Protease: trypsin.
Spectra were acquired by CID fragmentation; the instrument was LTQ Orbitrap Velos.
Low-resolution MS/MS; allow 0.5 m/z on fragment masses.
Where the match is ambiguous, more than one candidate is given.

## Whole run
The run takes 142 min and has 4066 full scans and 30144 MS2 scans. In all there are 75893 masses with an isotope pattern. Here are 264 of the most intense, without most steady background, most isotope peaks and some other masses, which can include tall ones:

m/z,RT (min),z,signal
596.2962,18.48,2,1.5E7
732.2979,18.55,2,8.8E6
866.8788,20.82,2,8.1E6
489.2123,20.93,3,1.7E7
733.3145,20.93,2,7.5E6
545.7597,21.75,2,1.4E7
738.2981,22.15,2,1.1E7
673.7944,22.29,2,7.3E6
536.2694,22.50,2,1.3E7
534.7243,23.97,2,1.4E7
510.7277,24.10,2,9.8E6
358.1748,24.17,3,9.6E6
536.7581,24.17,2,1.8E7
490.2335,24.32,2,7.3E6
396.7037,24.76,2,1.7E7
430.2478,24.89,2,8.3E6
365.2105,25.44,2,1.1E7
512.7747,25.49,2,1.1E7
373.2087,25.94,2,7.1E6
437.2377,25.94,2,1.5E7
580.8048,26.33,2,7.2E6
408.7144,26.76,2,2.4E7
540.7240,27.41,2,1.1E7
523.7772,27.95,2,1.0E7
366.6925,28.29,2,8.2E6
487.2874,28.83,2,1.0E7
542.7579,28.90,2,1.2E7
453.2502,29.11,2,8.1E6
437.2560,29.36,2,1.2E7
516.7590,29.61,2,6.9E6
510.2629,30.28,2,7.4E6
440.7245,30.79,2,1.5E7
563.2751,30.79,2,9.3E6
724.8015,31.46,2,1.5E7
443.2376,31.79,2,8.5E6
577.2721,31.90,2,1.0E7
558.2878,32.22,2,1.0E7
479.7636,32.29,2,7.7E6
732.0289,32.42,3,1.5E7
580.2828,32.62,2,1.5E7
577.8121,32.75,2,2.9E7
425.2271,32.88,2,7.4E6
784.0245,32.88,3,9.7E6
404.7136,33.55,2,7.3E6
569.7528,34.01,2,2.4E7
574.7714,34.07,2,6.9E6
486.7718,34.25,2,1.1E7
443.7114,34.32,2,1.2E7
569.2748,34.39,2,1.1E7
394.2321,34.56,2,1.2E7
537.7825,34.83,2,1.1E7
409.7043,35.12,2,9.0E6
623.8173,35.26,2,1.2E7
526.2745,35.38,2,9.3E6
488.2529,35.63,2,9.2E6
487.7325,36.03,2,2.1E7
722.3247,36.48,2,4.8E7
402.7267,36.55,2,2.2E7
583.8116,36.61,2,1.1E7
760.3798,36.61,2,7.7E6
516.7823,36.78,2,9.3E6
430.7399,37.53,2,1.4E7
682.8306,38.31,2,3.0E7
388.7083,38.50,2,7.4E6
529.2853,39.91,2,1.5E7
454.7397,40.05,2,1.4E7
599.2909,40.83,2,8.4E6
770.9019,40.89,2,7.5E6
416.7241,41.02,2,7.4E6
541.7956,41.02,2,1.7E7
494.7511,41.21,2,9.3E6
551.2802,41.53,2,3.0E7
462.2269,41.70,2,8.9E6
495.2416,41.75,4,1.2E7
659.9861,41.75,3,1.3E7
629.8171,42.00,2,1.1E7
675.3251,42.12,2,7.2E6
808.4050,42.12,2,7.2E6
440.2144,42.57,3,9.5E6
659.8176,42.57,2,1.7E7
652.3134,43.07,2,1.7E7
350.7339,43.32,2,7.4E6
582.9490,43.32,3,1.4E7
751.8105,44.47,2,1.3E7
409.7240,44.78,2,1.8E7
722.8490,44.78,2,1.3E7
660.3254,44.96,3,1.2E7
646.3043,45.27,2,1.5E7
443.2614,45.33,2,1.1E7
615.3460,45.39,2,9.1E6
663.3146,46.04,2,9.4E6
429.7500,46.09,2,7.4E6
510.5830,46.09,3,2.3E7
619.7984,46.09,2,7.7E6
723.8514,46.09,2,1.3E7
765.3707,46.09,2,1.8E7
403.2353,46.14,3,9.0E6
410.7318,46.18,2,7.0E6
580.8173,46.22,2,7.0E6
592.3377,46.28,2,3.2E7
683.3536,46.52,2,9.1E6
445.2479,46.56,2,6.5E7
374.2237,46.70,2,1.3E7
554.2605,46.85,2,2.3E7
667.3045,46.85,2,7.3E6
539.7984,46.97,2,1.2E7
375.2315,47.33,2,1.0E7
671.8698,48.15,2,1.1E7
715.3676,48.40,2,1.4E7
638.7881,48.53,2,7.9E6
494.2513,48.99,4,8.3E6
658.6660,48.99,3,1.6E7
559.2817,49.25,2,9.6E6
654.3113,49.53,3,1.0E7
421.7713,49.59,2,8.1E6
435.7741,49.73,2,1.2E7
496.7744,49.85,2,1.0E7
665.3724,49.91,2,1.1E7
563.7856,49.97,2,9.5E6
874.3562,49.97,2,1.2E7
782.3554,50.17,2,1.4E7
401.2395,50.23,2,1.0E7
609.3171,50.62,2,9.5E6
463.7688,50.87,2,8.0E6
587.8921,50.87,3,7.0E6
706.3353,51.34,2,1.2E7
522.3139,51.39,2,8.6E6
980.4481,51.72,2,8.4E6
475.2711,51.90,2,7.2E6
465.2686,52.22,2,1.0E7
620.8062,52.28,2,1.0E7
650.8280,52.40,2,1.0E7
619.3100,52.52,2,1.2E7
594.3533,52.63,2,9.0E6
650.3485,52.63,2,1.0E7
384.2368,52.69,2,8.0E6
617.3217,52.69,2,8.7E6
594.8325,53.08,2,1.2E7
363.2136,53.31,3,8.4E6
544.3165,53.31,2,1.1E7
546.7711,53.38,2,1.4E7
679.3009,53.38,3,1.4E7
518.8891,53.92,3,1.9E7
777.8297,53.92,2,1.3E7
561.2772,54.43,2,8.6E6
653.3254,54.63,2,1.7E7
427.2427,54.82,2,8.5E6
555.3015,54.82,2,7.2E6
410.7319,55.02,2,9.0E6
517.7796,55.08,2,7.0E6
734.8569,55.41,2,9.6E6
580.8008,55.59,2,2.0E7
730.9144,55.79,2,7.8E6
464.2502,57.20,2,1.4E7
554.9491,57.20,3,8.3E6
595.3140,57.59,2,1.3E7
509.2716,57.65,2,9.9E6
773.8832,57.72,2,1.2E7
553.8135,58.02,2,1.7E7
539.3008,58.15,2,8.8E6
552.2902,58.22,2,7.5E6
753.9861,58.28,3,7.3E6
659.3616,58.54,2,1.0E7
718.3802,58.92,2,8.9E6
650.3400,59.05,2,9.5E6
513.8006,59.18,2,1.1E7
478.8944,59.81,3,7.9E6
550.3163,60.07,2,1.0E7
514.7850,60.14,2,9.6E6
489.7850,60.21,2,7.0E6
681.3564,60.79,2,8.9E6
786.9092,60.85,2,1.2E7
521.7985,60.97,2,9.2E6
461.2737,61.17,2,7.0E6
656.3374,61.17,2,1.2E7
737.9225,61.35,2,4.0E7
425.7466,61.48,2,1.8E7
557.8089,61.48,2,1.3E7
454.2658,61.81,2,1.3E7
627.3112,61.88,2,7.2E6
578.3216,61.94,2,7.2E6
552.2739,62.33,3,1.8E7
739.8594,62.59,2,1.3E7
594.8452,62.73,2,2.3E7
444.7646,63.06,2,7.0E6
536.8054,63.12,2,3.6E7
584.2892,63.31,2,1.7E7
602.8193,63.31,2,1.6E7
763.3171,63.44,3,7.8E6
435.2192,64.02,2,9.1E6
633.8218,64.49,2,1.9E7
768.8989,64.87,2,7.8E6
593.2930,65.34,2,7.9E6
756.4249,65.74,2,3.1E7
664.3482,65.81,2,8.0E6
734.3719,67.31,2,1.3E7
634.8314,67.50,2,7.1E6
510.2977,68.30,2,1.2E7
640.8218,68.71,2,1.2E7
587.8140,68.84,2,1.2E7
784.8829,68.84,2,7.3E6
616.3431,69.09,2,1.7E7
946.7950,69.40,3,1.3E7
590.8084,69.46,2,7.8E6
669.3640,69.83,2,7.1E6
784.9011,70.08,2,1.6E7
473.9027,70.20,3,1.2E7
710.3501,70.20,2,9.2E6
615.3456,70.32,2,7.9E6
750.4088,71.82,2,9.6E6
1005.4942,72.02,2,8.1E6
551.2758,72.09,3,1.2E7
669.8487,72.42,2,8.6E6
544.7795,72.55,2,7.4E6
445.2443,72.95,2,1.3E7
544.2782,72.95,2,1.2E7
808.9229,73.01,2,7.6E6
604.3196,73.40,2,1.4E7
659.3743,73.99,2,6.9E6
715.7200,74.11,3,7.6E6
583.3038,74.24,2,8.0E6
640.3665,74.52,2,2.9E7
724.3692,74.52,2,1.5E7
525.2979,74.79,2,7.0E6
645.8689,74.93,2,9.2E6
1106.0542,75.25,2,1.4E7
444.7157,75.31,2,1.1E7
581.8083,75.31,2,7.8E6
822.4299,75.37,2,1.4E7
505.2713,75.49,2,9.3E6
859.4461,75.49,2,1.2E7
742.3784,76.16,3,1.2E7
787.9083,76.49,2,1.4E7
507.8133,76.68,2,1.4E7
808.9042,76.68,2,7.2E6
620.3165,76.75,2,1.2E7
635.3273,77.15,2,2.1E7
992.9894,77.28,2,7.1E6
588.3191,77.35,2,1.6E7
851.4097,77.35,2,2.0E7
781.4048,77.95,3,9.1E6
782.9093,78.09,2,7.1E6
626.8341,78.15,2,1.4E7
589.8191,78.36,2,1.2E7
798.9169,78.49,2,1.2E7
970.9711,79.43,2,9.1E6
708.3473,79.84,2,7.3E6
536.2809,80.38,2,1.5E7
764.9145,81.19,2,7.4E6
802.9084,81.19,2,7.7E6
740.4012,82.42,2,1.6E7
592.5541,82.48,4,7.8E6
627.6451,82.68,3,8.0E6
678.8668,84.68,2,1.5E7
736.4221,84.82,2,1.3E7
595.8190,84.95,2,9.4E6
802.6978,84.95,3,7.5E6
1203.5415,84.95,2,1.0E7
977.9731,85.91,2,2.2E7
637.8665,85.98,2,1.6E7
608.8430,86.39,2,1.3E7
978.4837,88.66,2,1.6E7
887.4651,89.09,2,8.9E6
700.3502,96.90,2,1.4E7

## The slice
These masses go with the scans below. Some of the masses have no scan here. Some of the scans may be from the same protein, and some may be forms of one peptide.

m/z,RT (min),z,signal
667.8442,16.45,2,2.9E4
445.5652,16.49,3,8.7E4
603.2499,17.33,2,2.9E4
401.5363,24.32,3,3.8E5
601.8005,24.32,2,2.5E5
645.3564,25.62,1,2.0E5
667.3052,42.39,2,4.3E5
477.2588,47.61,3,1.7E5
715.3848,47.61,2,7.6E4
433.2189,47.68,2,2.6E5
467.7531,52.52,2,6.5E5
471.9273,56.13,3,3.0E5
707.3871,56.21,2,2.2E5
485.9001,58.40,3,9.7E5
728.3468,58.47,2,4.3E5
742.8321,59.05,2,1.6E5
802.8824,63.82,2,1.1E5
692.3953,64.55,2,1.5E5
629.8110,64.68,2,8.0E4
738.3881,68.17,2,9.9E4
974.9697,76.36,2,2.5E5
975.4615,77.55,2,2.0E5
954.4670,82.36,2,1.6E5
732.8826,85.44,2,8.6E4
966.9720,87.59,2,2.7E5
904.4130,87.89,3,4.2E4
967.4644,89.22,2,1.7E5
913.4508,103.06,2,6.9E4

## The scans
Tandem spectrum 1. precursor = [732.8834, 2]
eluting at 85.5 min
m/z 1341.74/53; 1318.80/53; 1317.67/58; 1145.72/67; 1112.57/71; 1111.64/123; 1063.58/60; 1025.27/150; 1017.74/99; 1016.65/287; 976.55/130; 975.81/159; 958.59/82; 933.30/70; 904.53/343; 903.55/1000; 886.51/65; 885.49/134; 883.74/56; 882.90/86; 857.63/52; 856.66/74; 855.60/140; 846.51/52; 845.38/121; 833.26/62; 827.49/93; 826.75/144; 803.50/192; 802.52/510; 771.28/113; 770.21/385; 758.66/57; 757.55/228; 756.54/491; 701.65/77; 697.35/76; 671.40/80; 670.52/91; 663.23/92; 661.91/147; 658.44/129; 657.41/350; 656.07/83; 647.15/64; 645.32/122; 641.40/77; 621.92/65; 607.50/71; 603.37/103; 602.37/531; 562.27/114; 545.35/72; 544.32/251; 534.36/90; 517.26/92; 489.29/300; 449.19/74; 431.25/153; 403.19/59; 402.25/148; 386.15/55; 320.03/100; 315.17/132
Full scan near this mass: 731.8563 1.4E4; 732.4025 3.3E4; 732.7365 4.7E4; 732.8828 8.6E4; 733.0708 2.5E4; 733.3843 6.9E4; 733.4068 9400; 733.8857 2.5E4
Peak annotations:
- 903.55: y9
- 602.37: y6
- 802.52: y8
- 904.53: y9 isotope
- 489.29: y5
- 1016.65: y10
- 544.32: b5-H2O
- 803.50: y8 isotope
- 431.25: b4-H2O
- 402.25: y4
- 885.49: y9-H2O
- 315.17: y3
- 976.55: b9
- 645.32: b6-H2O
- 845.38: b8-H2O
- 562.27: b5
- 603.37: y6 isotope
- 320.03: b3
- 1017.74: y10 isotope
- 663.23: b6
- 534.36: a5
- 958.59: b9-H2O
- 697.35: y7-H2O
- 449.19: b4
- 545.35: b5-H2O isotope
- 1145.72: y11
- 621.92: y12-H2O²⁺
- 1063.58: b10
- 1317.67: y13
- 846.51: b8-H2O isotope
Call: FGDELTSILSSPAK
P(correct): 0.99

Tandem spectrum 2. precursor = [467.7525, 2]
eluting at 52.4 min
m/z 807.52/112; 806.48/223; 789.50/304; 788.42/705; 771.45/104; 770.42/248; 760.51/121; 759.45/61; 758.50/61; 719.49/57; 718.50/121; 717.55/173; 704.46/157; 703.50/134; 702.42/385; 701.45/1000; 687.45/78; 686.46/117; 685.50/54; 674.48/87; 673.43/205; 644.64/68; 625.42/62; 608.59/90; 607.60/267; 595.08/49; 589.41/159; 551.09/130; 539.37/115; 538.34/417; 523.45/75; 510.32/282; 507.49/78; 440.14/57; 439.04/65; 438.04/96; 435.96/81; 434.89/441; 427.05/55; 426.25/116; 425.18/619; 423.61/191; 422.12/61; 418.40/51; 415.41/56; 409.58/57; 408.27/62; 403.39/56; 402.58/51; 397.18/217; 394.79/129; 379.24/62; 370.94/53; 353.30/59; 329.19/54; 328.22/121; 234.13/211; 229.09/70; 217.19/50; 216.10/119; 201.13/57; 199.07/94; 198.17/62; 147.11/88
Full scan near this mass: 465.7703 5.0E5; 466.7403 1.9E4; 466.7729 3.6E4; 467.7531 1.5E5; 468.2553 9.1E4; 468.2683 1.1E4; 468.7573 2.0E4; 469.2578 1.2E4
Peak annotations:
- 701.45: b6
- 788.42: b7
- 425.18: b4
- 538.34: b5
- 702.42: b6 isotope
- 789.50: b7 isotope
- 510.32: y4
- 770.42: b7-H2O
- 397.18: y3
- 234.13: y2
- 673.43: a6
- 589.41: y5-H2O
- 328.22: b3
- 426.25: b4 isotope
- 539.37: b5 isotope
- 771.45: b7-H2O isotope
- 147.11: y1
- 379.24: y3-H2O
- 408.27: b4-NH3
Call: NVNPLYSK
P(correct): 0.95

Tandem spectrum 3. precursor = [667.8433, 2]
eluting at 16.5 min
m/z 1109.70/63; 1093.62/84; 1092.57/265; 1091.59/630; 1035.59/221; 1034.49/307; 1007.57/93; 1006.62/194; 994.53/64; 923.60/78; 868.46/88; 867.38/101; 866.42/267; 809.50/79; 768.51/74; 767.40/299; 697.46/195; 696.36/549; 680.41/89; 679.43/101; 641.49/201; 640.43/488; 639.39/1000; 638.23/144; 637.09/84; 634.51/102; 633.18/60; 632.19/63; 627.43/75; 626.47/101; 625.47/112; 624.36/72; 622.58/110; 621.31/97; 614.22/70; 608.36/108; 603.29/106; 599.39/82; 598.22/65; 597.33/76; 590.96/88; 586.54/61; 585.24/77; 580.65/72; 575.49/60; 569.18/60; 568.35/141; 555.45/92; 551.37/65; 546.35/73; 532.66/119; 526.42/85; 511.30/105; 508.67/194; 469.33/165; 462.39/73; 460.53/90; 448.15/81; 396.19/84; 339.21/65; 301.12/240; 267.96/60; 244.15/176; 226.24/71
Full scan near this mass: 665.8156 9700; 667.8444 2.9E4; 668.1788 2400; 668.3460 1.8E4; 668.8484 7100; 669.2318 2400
Peak annotations:
- 639.39: y7
- 1091.59: b13
- 696.36: b8
- 640.43: y7 isotope
- 1034.49: b12
- 767.40: y9
- 866.42: b10
- 301.12: y3
- 1035.59: b12 isotope
- 697.46: b8 isotope
- 244.15: y2
- 469.33: y5
- 568.35: b6
- 608.36: b7-NH3
- 867.38: b10 isotope
- 679.43: b8-NH3
- 621.31: y7-H2O
- 555.45: y12²⁺
- 590.96: y13²⁺
- 526.42: y6
- 809.50: b9
- 923.60: y10
- 597.33: a7
- 768.51: y9 isotope
- 462.39: y10²⁺
- 551.37: b6-NH3
- 1109.70: y12
- 569.18: b6 isotope
Call: GPAGERGAP(+15.99)GPAGPK
P(correct): 0.90

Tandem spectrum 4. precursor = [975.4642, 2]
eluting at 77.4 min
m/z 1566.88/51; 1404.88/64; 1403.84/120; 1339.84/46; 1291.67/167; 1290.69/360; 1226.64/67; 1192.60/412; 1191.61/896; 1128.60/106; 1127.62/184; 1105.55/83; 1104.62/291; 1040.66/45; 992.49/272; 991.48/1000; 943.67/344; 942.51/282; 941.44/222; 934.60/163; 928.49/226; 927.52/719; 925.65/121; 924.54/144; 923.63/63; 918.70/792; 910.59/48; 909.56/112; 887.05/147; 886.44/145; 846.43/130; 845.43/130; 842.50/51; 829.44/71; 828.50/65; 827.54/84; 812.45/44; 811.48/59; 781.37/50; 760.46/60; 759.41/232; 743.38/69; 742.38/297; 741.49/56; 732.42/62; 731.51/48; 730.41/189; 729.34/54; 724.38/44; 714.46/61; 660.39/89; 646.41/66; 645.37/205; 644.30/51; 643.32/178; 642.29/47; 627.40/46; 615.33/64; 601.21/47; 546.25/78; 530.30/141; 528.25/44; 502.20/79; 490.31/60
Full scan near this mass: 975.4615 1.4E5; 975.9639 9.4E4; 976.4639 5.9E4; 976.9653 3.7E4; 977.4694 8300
Peak annotations:
- 991.48: y8
- 1191.61: y10
- 918.70: y16²⁺
- 1192.60: y10 isotope
- 1290.69: y11
- 742.38: b7-NH3
- 1104.62: y9
- 942.51: b9-NH3
- 992.49: y8 isotope
- 759.41: b7
- 941.44: b9-H2O
- 730.41: y6-NH3
- 643.32: b6-NH3
- 1291.67: y11 isotope
- 530.30: b5-NH3
- 1403.84: y12
- 909.56: y16-H2O²⁺
- 660.39: b6
- 1105.55: y9 isotope
- 829.44: b8-NH3
- 743.38: b7-NH3 isotope
- 1404.88: y12 isotope
- 760.46: b7 isotope
- 490.31: y4
- 741.49: b7-H2O
- 729.34: y6-H2O
- 1566.88: y13
- 644.30: b6-NH3 isotope
- 642.29: b6-H2O
Call: NPN(+0.98)GYLVSIPM(+15.99)QELDDK
P(correct): 0.80
Lower-ranked matches: NPN(+0.98)GYLVSIP(+15.99)MQELDDK (confidence 0.15)
Localization is not certain.

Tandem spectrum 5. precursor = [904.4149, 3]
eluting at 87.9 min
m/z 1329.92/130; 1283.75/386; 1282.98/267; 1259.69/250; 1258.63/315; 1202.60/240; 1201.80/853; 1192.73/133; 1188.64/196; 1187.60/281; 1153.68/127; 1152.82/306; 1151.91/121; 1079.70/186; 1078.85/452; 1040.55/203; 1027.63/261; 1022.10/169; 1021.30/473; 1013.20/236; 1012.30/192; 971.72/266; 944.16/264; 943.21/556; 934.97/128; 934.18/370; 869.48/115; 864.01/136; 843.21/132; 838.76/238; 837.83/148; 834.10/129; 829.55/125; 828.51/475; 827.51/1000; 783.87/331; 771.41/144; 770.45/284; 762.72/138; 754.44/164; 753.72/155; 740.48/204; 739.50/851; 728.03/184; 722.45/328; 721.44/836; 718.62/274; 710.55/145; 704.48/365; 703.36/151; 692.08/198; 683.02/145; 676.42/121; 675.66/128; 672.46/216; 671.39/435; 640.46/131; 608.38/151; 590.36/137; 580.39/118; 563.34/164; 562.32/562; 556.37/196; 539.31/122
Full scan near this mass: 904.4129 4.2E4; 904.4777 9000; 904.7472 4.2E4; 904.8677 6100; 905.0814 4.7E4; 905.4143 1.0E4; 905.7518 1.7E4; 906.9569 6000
Peak annotations:
- 827.51: y7
- 1201.80: b22²⁺
- 943.21: b17²⁺
- 828.51: y7 isotope
- 1021.30: b19²⁺
- 1078.85: b20²⁺
- 671.39: y5
- 934.18: b17-H2O²⁺
- 1258.63: y11
- 770.45: y6
- 1187.60: y10
- 971.72: b18²⁺
- 1027.63: y9
- 1259.69: y11 isotope
- 672.46: y5 isotope
- 1040.55: b9
- 692.08: b12²⁺
- 1188.64: y10 isotope
- 556.37: y4
- 683.02: b12-H2O²⁺
- 771.41: y6 isotope
- 1192.73: b22-H2O²⁺
- 843.21: b15²⁺
- 834.10: b15-H2O²⁺
- 539.31: y4-NH3 or a5
Call: DSNHLSQEELQTAAC(+57.02)EAGVDFVYK
P(correct): 0.99

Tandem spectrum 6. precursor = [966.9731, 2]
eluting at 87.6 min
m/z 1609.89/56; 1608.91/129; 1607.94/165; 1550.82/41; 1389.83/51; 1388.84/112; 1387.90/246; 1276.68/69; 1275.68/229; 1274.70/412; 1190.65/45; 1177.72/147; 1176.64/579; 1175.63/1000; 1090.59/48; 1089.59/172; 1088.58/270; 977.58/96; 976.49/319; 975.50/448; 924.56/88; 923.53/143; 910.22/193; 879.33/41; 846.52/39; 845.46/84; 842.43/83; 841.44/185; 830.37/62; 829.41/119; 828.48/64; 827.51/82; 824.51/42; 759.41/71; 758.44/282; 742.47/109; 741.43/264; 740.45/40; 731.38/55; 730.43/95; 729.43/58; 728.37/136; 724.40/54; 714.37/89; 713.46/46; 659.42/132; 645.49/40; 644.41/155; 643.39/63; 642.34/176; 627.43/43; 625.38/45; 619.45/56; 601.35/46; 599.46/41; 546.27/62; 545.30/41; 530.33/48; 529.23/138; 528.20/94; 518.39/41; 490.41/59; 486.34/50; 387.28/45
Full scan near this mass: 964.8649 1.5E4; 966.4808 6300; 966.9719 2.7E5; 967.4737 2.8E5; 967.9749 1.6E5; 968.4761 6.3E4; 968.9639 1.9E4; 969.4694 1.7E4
Peak annotations:
- 1175.63: y10
- 1176.64: y10 isotope
- 975.50: y8
- 1274.70: y11
- 976.49: y8 isotope
- 758.44: b7
- 1088.58: y9
- 741.43: b7-NH3
- 1387.90: y12
- 1275.68: y11 isotope
- 910.22: y16²⁺
- 642.34: b6-NH3
- 1089.59: y9 isotope
- 1607.94: y14
- 529.23: b5-NH3
- 659.42: b6
- 1608.91: y14 isotope
- 1388.84: y12 isotope
- 742.47: b7-NH3 isotope
- 730.43: a7 or y6-NH3
- 528.20: b5-H2O
- 845.46: b8
- 827.51: b8-H2O
- 759.41: b7 isotope
- 643.39: b6-NH3 isotope
- 546.27: b5
- 490.41: y4
- 619.45: y5
- 530.33: b5-NH3 isotope
- 601.35: y5-H2O
- 518.39: a5
- 1550.82: y13
- 740.45: b7-H2O
- 846.52: b8 isotope
Call: NPNGYLVSIPMQELDDK
P(correct): 0.99

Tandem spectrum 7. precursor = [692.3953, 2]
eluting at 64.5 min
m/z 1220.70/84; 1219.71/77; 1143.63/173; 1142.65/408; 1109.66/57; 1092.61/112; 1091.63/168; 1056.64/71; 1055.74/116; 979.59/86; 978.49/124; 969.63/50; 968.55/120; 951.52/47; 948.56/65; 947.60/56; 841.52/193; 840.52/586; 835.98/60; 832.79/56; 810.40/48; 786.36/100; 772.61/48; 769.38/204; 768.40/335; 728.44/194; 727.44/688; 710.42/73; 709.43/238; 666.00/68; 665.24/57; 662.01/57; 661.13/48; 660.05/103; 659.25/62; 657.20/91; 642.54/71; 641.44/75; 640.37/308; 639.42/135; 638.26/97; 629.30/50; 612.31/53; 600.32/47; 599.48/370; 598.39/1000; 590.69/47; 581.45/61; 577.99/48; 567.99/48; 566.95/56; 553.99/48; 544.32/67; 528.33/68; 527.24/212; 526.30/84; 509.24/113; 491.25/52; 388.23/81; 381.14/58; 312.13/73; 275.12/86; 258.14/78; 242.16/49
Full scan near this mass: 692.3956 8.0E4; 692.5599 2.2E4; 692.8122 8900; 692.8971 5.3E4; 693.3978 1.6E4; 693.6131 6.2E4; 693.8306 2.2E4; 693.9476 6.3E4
Peak annotations:
- 598.39: y5
- 727.44: y6
- 840.52: y7
- 1142.65: y10
- 599.48: y5 isotope
- 768.40: b7-H2O
- 640.37: b6-NH3
- 709.43: y6-H2O
- 527.24: b5-NH3
- 728.44: y6 isotope
- 841.52: y7 isotope
- 1143.63: y10 isotope
- 1091.63: b10-H2O
- 639.42: b6-H2O
- 978.49: b9-H2O
- 968.55: y8
- 1055.74: y9
- 786.36: b7
- 275.12: y2
- 979.59: b9-H2O isotope
- 526.30: b5-H2O
- 1220.70: b11-NH3
- 388.23: y3
- 258.14: y2-NH3
- 1219.71: b11-H2O
- 641.44: b6-NH3 isotope
- 312.13: b3-NH3
- 1056.64: y9 isotope
- 544.32: b5
- 581.45: y5-NH3
- 1109.66: b10
- 969.63: y8 isotope
- 242.16: b2
- 951.52: y8-NH3
Call: QLSSQIEPLIQK
P(correct): 0.99

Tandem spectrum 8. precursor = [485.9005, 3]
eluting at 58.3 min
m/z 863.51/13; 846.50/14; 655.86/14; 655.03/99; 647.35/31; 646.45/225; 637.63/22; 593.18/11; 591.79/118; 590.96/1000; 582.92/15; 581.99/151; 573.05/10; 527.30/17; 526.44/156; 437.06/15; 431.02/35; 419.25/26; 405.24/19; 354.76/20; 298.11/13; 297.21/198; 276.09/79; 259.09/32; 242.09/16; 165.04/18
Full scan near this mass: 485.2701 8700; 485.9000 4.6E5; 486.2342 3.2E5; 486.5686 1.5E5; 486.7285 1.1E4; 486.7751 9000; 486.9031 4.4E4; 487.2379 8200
Peak annotations:
- 590.96: y9²⁺
- 297.21: y4²⁺
- 526.44: y8²⁺
- 581.99: y9-H2O²⁺
- 655.03: y10²⁺
- 276.09: b2
- 431.02: y10-H2O³⁺
- 259.09: b2-NH3
- 419.25: y6²⁺
- 354.76: y5²⁺
Call: FQETLEDFRDR
P(correct): 0.95

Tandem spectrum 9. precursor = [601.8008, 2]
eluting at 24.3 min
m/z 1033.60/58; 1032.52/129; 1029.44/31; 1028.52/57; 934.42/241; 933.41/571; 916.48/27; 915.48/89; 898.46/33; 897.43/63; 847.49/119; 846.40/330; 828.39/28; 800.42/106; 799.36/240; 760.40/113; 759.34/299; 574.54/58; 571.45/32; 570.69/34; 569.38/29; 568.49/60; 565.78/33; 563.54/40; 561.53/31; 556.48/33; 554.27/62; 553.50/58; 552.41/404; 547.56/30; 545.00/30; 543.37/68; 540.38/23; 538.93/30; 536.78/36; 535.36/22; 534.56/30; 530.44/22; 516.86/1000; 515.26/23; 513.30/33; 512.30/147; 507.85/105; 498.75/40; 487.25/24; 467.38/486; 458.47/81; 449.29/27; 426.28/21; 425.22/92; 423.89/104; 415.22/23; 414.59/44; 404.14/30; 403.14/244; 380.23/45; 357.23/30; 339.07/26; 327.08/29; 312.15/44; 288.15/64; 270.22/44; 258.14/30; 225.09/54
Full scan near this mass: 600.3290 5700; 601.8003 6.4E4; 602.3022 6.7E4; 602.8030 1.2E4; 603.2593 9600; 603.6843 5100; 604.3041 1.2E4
Peak annotations:
- 516.86: y9²⁺
- 933.41: y8
- 467.38: y8²⁺
- 552.41: y10²⁺
- 846.40: y7
- 759.34: y6
- 934.42: y8 isotope
- 512.30: y4
- 1032.52: y9
- 847.49: y7 isotope
- 760.40: y6 isotope
- 507.85: y9-H2O²⁺
- 423.89: y7²⁺
- 425.22: y3
- 915.48: b9
- 458.47: b9²⁺ or y8-H2O²⁺
- 288.15: y2
- 897.43: b9-H2O
- 1033.60: y9 isotope
- 1028.52: b10
- 380.23: y6²⁺
- 513.30: y4 isotope
- 898.46: b9-H2O isotope
- 1029.44: b10 isotope
- 357.23: b4
- 828.39: y7-H2O
Call: VAVSSC(+57.02)SSHIR
P(correct): 0.99

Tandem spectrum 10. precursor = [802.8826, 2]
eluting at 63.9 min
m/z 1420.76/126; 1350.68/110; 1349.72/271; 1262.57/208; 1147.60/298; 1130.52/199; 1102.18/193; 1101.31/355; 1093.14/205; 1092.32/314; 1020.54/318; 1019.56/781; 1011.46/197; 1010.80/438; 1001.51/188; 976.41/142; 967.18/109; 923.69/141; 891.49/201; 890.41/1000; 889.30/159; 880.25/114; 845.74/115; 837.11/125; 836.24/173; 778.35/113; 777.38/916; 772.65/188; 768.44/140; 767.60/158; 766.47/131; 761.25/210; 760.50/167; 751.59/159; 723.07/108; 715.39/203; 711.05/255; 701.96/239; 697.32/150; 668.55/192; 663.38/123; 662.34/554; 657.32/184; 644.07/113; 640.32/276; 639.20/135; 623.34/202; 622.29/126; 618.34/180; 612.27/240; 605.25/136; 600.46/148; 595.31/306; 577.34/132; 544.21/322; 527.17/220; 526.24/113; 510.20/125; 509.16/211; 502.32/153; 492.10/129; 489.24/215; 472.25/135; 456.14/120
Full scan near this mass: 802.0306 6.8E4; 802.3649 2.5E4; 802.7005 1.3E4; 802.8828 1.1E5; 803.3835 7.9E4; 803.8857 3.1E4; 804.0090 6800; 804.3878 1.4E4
Peak annotations:
- 890.41: y7
- 777.38: y6
- 1019.56: y8
- 662.34: y5
- 1020.54: y8 isotope
- 1147.60: y9
- 1349.72: y11
- 711.05: y12²⁺
- 1262.57: y10
- 715.39: b7
- 891.49: y7 isotope
- 1130.52: y9-NH3
- 1001.51: y8-H2O
- 502.32: y4
- 697.32: b7-H2O
- 1420.76: y12
- 663.38: y5 isotope
- 778.35: y6 isotope
- 1350.68: y11 isotope
Call: LAASDQELDC(+57.02)DVLR
P(correct): 0.99

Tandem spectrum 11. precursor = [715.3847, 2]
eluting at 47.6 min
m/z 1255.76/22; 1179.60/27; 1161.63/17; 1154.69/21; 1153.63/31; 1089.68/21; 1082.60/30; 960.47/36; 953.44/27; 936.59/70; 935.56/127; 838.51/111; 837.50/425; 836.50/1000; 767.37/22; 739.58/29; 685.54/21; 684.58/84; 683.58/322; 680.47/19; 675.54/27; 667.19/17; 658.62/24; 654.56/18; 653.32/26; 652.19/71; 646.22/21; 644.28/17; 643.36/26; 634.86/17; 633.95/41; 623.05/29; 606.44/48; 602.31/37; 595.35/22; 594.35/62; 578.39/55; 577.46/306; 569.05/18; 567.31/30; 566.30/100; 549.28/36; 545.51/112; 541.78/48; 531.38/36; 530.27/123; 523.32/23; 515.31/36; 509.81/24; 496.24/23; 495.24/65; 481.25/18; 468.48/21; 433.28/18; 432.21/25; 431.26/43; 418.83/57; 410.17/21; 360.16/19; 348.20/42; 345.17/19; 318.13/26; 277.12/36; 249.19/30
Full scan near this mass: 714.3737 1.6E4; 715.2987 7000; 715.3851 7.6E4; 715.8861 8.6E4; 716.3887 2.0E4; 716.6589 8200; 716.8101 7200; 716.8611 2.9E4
Peak annotations:
- 836.50: y8
- 837.50: y8 isotope
- 577.46: y11²⁺
- 935.56: y9
- 566.30: a5
- 936.59: y9 isotope
- 495.24: b4
- 594.35: b5
- 418.83: y8²⁺
- 541.78: y10²⁺
- 348.20: b3
- 633.95: y12²⁺
- 515.31: y5
- 277.12: b2
- 1153.63: y11
- 1082.60: y10
- 249.19: a2
- 739.58: y7
- 496.24: b4 isotope
- 595.35: b5 isotope
- 1255.76: b12
- 468.48: y9²⁺
- 1154.69: y11 isotope
- 345.17: y3
Call: YLAM(+15.99)VPSHAVVAR
P(correct): 0.99

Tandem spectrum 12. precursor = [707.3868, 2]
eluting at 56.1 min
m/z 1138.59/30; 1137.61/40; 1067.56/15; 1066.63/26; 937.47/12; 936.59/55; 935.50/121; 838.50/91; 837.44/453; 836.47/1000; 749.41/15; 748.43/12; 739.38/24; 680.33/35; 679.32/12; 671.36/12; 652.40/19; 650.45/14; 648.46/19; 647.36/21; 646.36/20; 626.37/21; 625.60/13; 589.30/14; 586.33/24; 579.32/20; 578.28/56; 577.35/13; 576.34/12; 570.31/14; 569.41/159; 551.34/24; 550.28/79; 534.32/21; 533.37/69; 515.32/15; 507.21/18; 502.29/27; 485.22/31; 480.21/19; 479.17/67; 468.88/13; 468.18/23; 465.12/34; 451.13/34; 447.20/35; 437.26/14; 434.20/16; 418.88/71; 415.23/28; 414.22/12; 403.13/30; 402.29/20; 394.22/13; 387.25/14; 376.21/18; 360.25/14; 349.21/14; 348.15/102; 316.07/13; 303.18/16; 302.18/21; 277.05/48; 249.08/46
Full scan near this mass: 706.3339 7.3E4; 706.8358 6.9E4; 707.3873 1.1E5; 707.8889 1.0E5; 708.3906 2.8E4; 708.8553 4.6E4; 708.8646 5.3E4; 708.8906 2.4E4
Against scan 11, this peptide measures about 16.00 Da lighter. Shared peaks include scan 11's b2, b3, y7, y8, y8²⁺, y9 and y9²⁺. Moved by the same mass, divided by the ion's charge: scan 11's b4 to 479.17, b5 to 578.28, y10 to 1066.63, y11 to 1137.61, y11²⁺ to 569.41.
Peak annotations:
- 836.47: y8
- 837.44: y8 isotope
- 569.41: y11²⁺
- 935.50: y9
- 348.15: b3
- 550.28: a5
- 418.88: y8²⁺
- 479.17: b4
- 578.28: b5
- 936.59: y9 isotope
- 277.05: b2
- 249.08: a2
- 1137.61: y11
- 451.13: a4
- 1138.59: y11 isotope
- 1066.63: y10
- 739.38: y7
- 468.18: y9²⁺
- 647.36: a6
- 579.32: b5 isotope
- 480.21: b4 isotope
- 1067.56: y10 isotope
Call: YLAMVPSHAVVAR
P(correct): 0.99

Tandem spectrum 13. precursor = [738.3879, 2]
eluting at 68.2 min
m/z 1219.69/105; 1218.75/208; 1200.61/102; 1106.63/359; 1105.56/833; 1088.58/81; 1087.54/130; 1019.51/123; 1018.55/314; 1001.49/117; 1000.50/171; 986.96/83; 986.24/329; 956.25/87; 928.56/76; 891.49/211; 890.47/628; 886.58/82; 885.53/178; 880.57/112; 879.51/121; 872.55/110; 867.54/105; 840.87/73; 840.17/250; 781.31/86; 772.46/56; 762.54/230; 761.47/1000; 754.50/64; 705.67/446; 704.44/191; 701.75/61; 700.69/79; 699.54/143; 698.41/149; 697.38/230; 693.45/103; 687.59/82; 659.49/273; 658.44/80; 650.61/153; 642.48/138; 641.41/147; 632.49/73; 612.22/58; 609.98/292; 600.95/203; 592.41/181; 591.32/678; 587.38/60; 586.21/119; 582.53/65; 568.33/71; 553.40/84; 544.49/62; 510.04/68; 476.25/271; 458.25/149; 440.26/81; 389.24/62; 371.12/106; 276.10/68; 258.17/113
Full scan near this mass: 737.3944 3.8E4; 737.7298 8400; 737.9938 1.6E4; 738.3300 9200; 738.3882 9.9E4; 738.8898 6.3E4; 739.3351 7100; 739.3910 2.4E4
Peak annotations:
- 761.47: y7
- 1105.56: y10
- 591.32: y5
- 890.47: y8
- 1106.63: y10 isotope
- 1018.55: y9
- 609.98: y11²⁺
- 659.49: y12²⁺
- 476.25: y4
- 697.38: b7-H2O
- 762.54: y7 isotope
- 891.49: y8 isotope
- 1218.75: y11
- 704.44: y6
- 592.41: y5 isotope
- 885.53: b9
- 1000.50: b10
- 458.25: b5
- 1087.54: b11
- 1019.51: y9 isotope
- 586.21: b6
- 258.17: b3
- 371.12: b4
- 867.54: b9-H2O
- 1219.69: y11 isotope
- 1200.61: b12
- 553.40: y10²⁺
- 886.58: b9 isotope
- 440.26: b5-H2O
- 568.33: b6-H2O
- 276.10: y2
- 510.04: y9²⁺
- 754.50: b8-H2O
- 389.24: y3
- 587.38: b6 isotope
- 772.46: b8
Call: SAVLSQEGIDSLTR
P(correct): 0.99

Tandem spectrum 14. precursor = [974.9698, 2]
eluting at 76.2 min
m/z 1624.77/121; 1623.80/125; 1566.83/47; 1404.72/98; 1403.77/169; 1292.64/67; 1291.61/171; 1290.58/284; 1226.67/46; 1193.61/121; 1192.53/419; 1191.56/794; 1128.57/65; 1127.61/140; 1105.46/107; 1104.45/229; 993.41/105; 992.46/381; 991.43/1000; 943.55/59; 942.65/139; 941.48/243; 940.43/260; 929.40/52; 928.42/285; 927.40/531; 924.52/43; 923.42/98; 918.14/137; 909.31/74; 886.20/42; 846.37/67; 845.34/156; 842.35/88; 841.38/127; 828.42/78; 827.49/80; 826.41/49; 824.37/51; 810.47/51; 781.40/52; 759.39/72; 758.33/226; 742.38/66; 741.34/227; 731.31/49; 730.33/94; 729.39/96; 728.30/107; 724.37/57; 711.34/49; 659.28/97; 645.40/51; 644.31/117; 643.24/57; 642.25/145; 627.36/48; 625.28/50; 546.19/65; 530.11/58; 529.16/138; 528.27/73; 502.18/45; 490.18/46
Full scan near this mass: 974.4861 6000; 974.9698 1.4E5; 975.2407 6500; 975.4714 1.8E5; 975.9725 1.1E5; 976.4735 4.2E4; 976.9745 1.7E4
Compared with scan 6, this peptide measures about 15.99 Da heavier. The peaks in common include that scan's b5, b6, b7, b8 and y4. Moved by the same mass: that scan's y8 to 991.43, y9 to 1104.45, y10 to 1191.56, y11 to 1290.58, y12 to 1403.77.
Peak annotations:
- 991.43: y8
- 1191.56: y10
- 1192.53: y10 isotope
- 992.46: y8 isotope
- 1290.58: y11
- 940.43: b9-H2O
- 1104.45: y9
- 741.34: b7-NH3
- 758.33: b7
- 1291.61: y11 isotope
- 1403.77: y12
- 845.34: b8
- 642.25: b6-NH3
- 529.16: b5-NH3
- 918.14: y16²⁺
- 1623.80: y14
- 1624.77: y14 isotope
- 1105.46: y9 isotope
- 1404.72: y12 isotope
- 659.28: b6
- 528.27: b5-H2O
- 759.39: b7 isotope
- 846.37: b8 isotope
- 742.38: b7-NH3 isotope
- 546.19: b5
- 530.11: b5-NH3 isotope
- 643.24: b6-NH3 isotope
- 1566.83: y13
- 490.18: y4
Call: NPNGYLVSIPM(+15.99)QELDDK
P(correct): 0.99

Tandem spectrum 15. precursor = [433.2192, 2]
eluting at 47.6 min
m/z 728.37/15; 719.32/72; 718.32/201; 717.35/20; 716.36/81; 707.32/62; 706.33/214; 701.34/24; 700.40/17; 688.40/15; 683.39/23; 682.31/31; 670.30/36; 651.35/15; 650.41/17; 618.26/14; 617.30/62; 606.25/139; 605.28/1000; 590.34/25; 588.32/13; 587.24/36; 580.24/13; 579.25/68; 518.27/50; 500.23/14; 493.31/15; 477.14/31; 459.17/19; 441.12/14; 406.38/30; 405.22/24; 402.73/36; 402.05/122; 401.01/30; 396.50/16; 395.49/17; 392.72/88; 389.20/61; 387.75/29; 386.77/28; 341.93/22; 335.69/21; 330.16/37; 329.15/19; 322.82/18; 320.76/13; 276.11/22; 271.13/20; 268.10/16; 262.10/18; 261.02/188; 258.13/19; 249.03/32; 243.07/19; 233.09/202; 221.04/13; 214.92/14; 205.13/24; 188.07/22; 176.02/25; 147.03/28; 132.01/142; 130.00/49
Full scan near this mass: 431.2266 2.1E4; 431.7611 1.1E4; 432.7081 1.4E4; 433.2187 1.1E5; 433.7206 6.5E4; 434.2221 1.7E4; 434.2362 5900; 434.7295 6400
Peak annotations:
- 605.28: y5
- 233.09: a2
- 718.32: y6
- 261.02: b2
- 606.25: y5 isotope
- 719.32: b6
- 389.20: y3
- 518.27: y4
- 130.00: y1-NH3
- 330.16: b3-H2O
- 587.24: y5-H2O
- 477.14: b4
- 147.03: y1
- 590.34: b5
- 276.11: y2
Call: M(+15.99)LSEIEK
P(correct): 0.99

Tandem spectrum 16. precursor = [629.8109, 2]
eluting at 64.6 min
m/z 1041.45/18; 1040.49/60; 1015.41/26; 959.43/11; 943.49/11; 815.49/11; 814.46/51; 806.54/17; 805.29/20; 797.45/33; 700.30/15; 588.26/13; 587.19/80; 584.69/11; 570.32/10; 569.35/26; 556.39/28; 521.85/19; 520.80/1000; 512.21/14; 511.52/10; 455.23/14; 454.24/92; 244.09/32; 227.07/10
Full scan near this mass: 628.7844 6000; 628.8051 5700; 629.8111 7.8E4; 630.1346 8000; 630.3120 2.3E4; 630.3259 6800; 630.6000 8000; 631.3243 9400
Peak annotations:
- 520.80: y9²⁺
- 454.24: y4
- 1040.49: y9
- 814.46: y7
- 797.45: y7-NH3
- 244.09: y2
- 556.39: y10²⁺
- 1015.41: b9
- 569.35: y5
- 805.29: b7
- 1041.45: y9 isotope
- 455.23: y4 isotope
- 815.49: y7 isotope
- 570.32: y5 isotope
Call: FAPENMDPIPK
P(correct): 0.99

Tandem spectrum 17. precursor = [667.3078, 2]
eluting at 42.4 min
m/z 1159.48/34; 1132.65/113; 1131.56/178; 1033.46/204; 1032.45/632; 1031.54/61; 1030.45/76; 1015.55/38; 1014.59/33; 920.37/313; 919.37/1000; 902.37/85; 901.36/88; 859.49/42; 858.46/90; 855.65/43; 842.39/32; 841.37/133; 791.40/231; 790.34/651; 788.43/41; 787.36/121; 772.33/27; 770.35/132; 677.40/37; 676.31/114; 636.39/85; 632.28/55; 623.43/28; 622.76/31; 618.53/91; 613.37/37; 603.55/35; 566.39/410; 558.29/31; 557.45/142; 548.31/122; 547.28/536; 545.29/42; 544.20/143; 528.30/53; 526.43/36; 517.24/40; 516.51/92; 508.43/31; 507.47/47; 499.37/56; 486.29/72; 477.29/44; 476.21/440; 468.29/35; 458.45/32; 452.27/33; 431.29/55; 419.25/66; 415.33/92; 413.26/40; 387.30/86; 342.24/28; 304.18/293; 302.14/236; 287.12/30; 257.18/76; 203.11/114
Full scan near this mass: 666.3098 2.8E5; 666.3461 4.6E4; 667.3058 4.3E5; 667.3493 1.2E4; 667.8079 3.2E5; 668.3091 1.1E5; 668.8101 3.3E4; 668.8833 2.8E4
Peak annotations:
- 919.37: y8
- 790.34: y7
- 1032.45: y9
- 547.28: y5
- 476.21: y4
- 566.39: y10²⁺
- 920.37: y8 isotope
- 304.18: y2
- 302.14: b3
- 791.40: y7 isotope
- 1033.46: y9 isotope
- 1131.56: y10
- 544.20: b5
- 557.45: y10-H2O²⁺
- 841.37: b8-NH3
- 770.35: b7-NH3
- 548.31: y5 isotope
- 787.36: b7
- 203.11: b2
- 676.31: y6
- 1132.65: y10 isotope
- 415.33: b4
- 858.46: b8
- 901.36: y8-H2O
- 387.30: a4
- 1030.45: b10
- 419.25: y3
- 1031.54: b10 isotope
- 477.29: y4 isotope
- 859.49: b8 isotope
- 545.29: b5 isotope
- 788.43: b7 isotope
- 677.40: y6 isotope
- 526.43: b5-H2O
- 1159.48: b11
- 1014.59: y9-H2O
- 842.39: b8-NH3 isotope
- 287.12: y2-NH3
- 772.33: y7-H2O
Call: AMVIENEAGDER
P(correct): 0.99

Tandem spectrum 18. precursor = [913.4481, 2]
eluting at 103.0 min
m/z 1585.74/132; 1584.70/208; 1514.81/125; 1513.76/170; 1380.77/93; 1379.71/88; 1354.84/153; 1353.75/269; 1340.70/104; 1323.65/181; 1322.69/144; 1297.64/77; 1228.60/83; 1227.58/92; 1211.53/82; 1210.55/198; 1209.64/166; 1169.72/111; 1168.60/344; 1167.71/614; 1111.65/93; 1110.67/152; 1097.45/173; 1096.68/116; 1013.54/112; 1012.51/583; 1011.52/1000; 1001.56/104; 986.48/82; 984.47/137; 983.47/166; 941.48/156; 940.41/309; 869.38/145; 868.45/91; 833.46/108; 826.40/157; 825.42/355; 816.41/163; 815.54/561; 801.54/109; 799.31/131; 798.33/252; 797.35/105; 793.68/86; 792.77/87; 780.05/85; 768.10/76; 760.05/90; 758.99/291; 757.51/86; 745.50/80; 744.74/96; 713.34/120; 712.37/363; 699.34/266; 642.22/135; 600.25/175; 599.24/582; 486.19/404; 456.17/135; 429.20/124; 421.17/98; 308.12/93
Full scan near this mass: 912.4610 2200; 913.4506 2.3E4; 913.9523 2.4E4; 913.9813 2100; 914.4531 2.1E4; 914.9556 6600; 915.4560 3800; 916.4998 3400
Peak annotations:
- 1011.52: y9
- 1167.71: y11
- 1012.51: y9 isotope
- 599.24: y5
- 815.54: b8 or b16-H2O²⁺
- 486.19: y4
- 712.37: y6
- 825.42: y7
- 1168.60: y11 isotope
- 940.41: y8
- 1353.75: y13
- 699.34: b7-NH3
- 798.33: b8-NH3
- 1584.70: y15
- 1210.55: b12-NH3
- 1323.65: b13-NH3
- 600.25: y5 isotope
- 1097.45: b11-NH3
- 1513.76: y14
- 983.47: b10-H2O
- 1209.64: b12-H2O
- 826.40: y7 isotope
- 941.48: y8 isotope
- 1354.84: y13 isotope
- 1110.67: y10
- 869.38: b9-NH3
- 1322.69: b13-H2O
- 456.17: b4-NH3
- 642.22: b6-NH3
- 1585.74: y15 isotope
- 799.31: b8-NH3 isotope
- 1514.81: y14 isotope
- 429.20: y3
- 713.34: y6 isotope
- 797.35: b8-H2O
- 1001.56: b10
- 1340.70: b13
- 1111.65: y10 isotope
- 1227.58: b12
- 868.45: b9-H2O
- 1379.71: b14-H2O
- 792.77: y15²⁺
- 757.51: y14²⁺
- 1228.60: b12 isotope
- 1211.53: b12-NH3 isotope
- 768.10: b15²⁺
Call: QLAC(+57.02)GEGVADLIIGHLC(+57.02)
P(correct): 0.99

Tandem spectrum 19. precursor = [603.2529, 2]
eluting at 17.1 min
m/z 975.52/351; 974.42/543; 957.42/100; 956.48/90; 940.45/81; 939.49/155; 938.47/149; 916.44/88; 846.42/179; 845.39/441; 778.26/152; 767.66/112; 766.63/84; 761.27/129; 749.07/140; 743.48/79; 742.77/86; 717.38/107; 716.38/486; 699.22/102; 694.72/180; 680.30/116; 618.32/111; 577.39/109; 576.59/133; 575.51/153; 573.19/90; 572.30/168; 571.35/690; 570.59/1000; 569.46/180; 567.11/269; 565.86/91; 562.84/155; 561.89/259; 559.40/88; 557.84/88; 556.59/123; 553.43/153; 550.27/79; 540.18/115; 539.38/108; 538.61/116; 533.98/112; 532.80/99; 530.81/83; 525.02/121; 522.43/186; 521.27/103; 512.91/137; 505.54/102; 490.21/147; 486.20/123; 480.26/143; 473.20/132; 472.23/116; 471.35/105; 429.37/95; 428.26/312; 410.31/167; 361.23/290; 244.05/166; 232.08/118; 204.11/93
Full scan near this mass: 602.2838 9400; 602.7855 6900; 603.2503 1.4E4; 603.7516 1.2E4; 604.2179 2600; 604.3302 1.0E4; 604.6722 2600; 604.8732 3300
Peak annotations:
- 974.42: y8
- 716.38: y6
- 845.39: y7
- 975.52: y8 isotope
- 428.26: y4
- 361.23: b3
- 846.42: y7 isotope
- 244.05: y2
- 778.26: b6
- 490.21: b4
- 761.27: b6-NH3
- 232.08: b2
- 472.23: b4-H2O
- 618.32: b5
- 717.38: y6 isotope
- 957.42: y8-NH3
- 429.37: y4 isotope
- 204.11: a2
Call: C(+57.02)AEEQC(+57.02)PSPK
P(correct): 0.99

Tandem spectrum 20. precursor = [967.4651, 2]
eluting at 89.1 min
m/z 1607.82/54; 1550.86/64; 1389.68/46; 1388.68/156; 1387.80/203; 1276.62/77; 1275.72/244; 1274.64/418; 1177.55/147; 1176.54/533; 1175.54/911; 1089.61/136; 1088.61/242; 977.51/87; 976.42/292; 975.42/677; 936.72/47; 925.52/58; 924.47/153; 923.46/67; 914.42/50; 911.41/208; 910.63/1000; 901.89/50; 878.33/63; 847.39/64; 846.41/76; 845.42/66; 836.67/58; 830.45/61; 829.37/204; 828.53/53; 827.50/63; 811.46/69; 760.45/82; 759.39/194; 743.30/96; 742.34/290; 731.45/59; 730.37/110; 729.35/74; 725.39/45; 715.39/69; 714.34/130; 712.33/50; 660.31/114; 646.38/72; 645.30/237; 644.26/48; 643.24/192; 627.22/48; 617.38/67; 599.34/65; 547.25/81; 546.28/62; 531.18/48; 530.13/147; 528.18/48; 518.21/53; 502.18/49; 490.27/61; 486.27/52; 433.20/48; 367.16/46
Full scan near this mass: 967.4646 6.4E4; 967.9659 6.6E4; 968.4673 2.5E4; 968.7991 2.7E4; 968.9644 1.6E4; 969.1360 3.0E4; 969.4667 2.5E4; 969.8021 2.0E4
Against scan 6, the neutral mass is about 0.98 Da heavier. The peaks in common include that scan's y8, y9, y10, y11, y12, y13, y14 and y16²⁺.
Peak annotations:
- 910.63: y16²⁺
- 1175.54: y10
- 975.42: y8
- 1176.54: y10 isotope
- 1274.64: y11
- 976.42: y8 isotope
- 742.34: b7-NH3
- 1275.72: y11 isotope
- 1088.61: y9
- 829.37: b8-NH3
- 1387.80: y12
- 759.39: b7
- 643.24: b6-NH3
- 1388.68: y12 isotope
- 530.13: b5-NH3
- 1089.61: y9 isotope
- 660.31: b6
- 730.37: y6-NH3
- 743.30: b7-NH3 isotope
- 760.45: b7 isotope
- 547.25: b5
- 846.41: b8
- 729.35: y6-H2O
- 1550.86: y13
- 878.33: y7
- 490.27: y4
- 830.45: b8-NH3 isotope
- 1607.82: y14
- 531.18: b5-NH3 isotope
- 644.26: b6-NH3 isotope
- 367.16: b4-NH3
Call: NPN(+0.98)GYLVSIPMQELDDK
P(correct): 0.95

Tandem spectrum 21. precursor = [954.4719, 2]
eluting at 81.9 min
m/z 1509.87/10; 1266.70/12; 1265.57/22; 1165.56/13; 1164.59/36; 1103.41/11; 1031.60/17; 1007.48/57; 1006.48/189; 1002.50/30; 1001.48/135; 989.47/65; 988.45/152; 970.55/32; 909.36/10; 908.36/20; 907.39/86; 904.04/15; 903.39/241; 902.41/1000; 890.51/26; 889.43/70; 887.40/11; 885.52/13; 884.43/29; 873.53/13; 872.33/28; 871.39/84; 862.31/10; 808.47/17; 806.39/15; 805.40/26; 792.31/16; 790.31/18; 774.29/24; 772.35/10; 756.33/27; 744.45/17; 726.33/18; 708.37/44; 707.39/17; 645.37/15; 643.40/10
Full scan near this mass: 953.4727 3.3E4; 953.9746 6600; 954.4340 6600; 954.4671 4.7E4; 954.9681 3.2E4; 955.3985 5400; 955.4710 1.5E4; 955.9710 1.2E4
Peak annotations:
- 902.41: y8
- 903.39: y8 isotope
- 1006.48: b9
- 988.45: b9-H2O
- 1001.48: y9
- 907.39: b8
- 889.43: b8-H2O
- 1007.48: b9 isotope
- 708.37: y6
- 1164.59: y10
- 1002.50: y9 isotope
- 884.43: y8-H2O
- 805.40: y7
- 890.51: b8-H2O isotope
- 1265.57: y11
- 908.36: b8 isotope
- 806.39: y7 isotope
- 885.52: y8-H2O isotope
- 1165.56: y10 isotope
- 1266.70: y11 isotope
Call: SLVVDETYVPPPFSDDK
P(correct): 0.90

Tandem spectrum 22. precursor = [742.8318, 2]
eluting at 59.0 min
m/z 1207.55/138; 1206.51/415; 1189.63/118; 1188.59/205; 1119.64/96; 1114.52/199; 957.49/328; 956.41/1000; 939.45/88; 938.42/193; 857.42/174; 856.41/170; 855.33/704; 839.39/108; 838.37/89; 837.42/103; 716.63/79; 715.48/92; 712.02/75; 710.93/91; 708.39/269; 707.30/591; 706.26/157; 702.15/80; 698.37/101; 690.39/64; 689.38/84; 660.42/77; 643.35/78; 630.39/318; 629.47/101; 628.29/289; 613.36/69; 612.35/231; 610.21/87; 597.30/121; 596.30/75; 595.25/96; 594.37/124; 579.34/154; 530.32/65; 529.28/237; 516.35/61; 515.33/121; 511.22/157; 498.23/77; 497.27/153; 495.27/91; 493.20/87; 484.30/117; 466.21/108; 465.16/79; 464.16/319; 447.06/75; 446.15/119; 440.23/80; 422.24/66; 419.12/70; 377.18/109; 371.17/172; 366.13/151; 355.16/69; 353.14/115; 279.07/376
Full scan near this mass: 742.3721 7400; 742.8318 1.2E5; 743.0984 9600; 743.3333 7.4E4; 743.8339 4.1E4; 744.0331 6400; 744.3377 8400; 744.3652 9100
Peak annotations:
- 956.41: y8
- 855.33: y7
- 1206.51: b11
- 279.07: y2
- 957.49: y8 isotope
- 630.39: b6
- 628.29: y5
- 529.28: b5
- 612.35: b6-H2O
- 1188.59: b11-H2O
- 1114.52: y10
- 938.42: y8-H2O
- 857.42: b8
- 371.17: b3
- 856.41: y7 isotope
- 511.22: b5-H2O
- 366.13: y3
- 1207.55: b11 isotope
- 1189.63: b11-H2O isotope
- 353.14: b3-H2O
- 839.39: b8-H2O
- 629.47: y5 isotope
- 939.45: y8-H2O isotope
- 610.21: y5-H2O
- 440.23: b4-H2O
- 530.32: b5 isotope
Call: ELQSATINDM(+15.99)SPY
P(correct): 0.99

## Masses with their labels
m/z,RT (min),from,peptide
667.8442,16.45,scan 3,GPAGERGAP(+15.99)GPAGPK
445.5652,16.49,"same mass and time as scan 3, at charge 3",GPAGERGAP(+15.99)GPAGPK
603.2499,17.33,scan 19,C(+57.02)AEEQC(+57.02)PSPK
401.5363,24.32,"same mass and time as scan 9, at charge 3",VAVSSC(+57.02)SSHIR
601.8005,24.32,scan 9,VAVSSC(+57.02)SSHIR
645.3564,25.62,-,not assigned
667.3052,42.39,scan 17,AMVIENEAGDER
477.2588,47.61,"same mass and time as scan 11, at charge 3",YLAM(+15.99)VPSHAVVAR
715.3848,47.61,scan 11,YLAM(+15.99)VPSHAVVAR
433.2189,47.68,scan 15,M(+15.99)LSEIEK
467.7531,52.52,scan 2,NVNPLYSK
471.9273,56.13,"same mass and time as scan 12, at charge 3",YLAMVPSHAVVAR
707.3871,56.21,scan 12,YLAMVPSHAVVAR
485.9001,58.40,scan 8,FQETLEDFRDR
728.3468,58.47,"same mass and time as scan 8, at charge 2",FQETLEDFRDR
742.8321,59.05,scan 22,ELQSATINDM(+15.99)SPY
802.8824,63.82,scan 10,LAASDQELDC(+57.02)DVLR
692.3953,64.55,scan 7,QLSSQIEPLIQK
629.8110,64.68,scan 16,FAPENMDPIPK
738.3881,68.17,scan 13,SAVLSQEGIDSLTR
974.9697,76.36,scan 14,NPNGYLVSIPM(+15.99)QELDDK
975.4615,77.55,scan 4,NPN(+0.98)GYLVSIPM(+15.99)QELDDK (site uncertain)
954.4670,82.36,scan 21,SLVVDETYVPPPFSDDK
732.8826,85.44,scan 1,FGDELTSILSSPAK
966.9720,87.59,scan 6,NPNGYLVSIPMQELDDK
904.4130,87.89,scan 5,DSNHLSQEELQTAAC(+57.02)EAGVDFVYK
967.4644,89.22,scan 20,NPN(+0.98)GYLVSIPMQELDDK
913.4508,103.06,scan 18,QLAC(+57.02)GEGVADLIIGHLC(+57.02)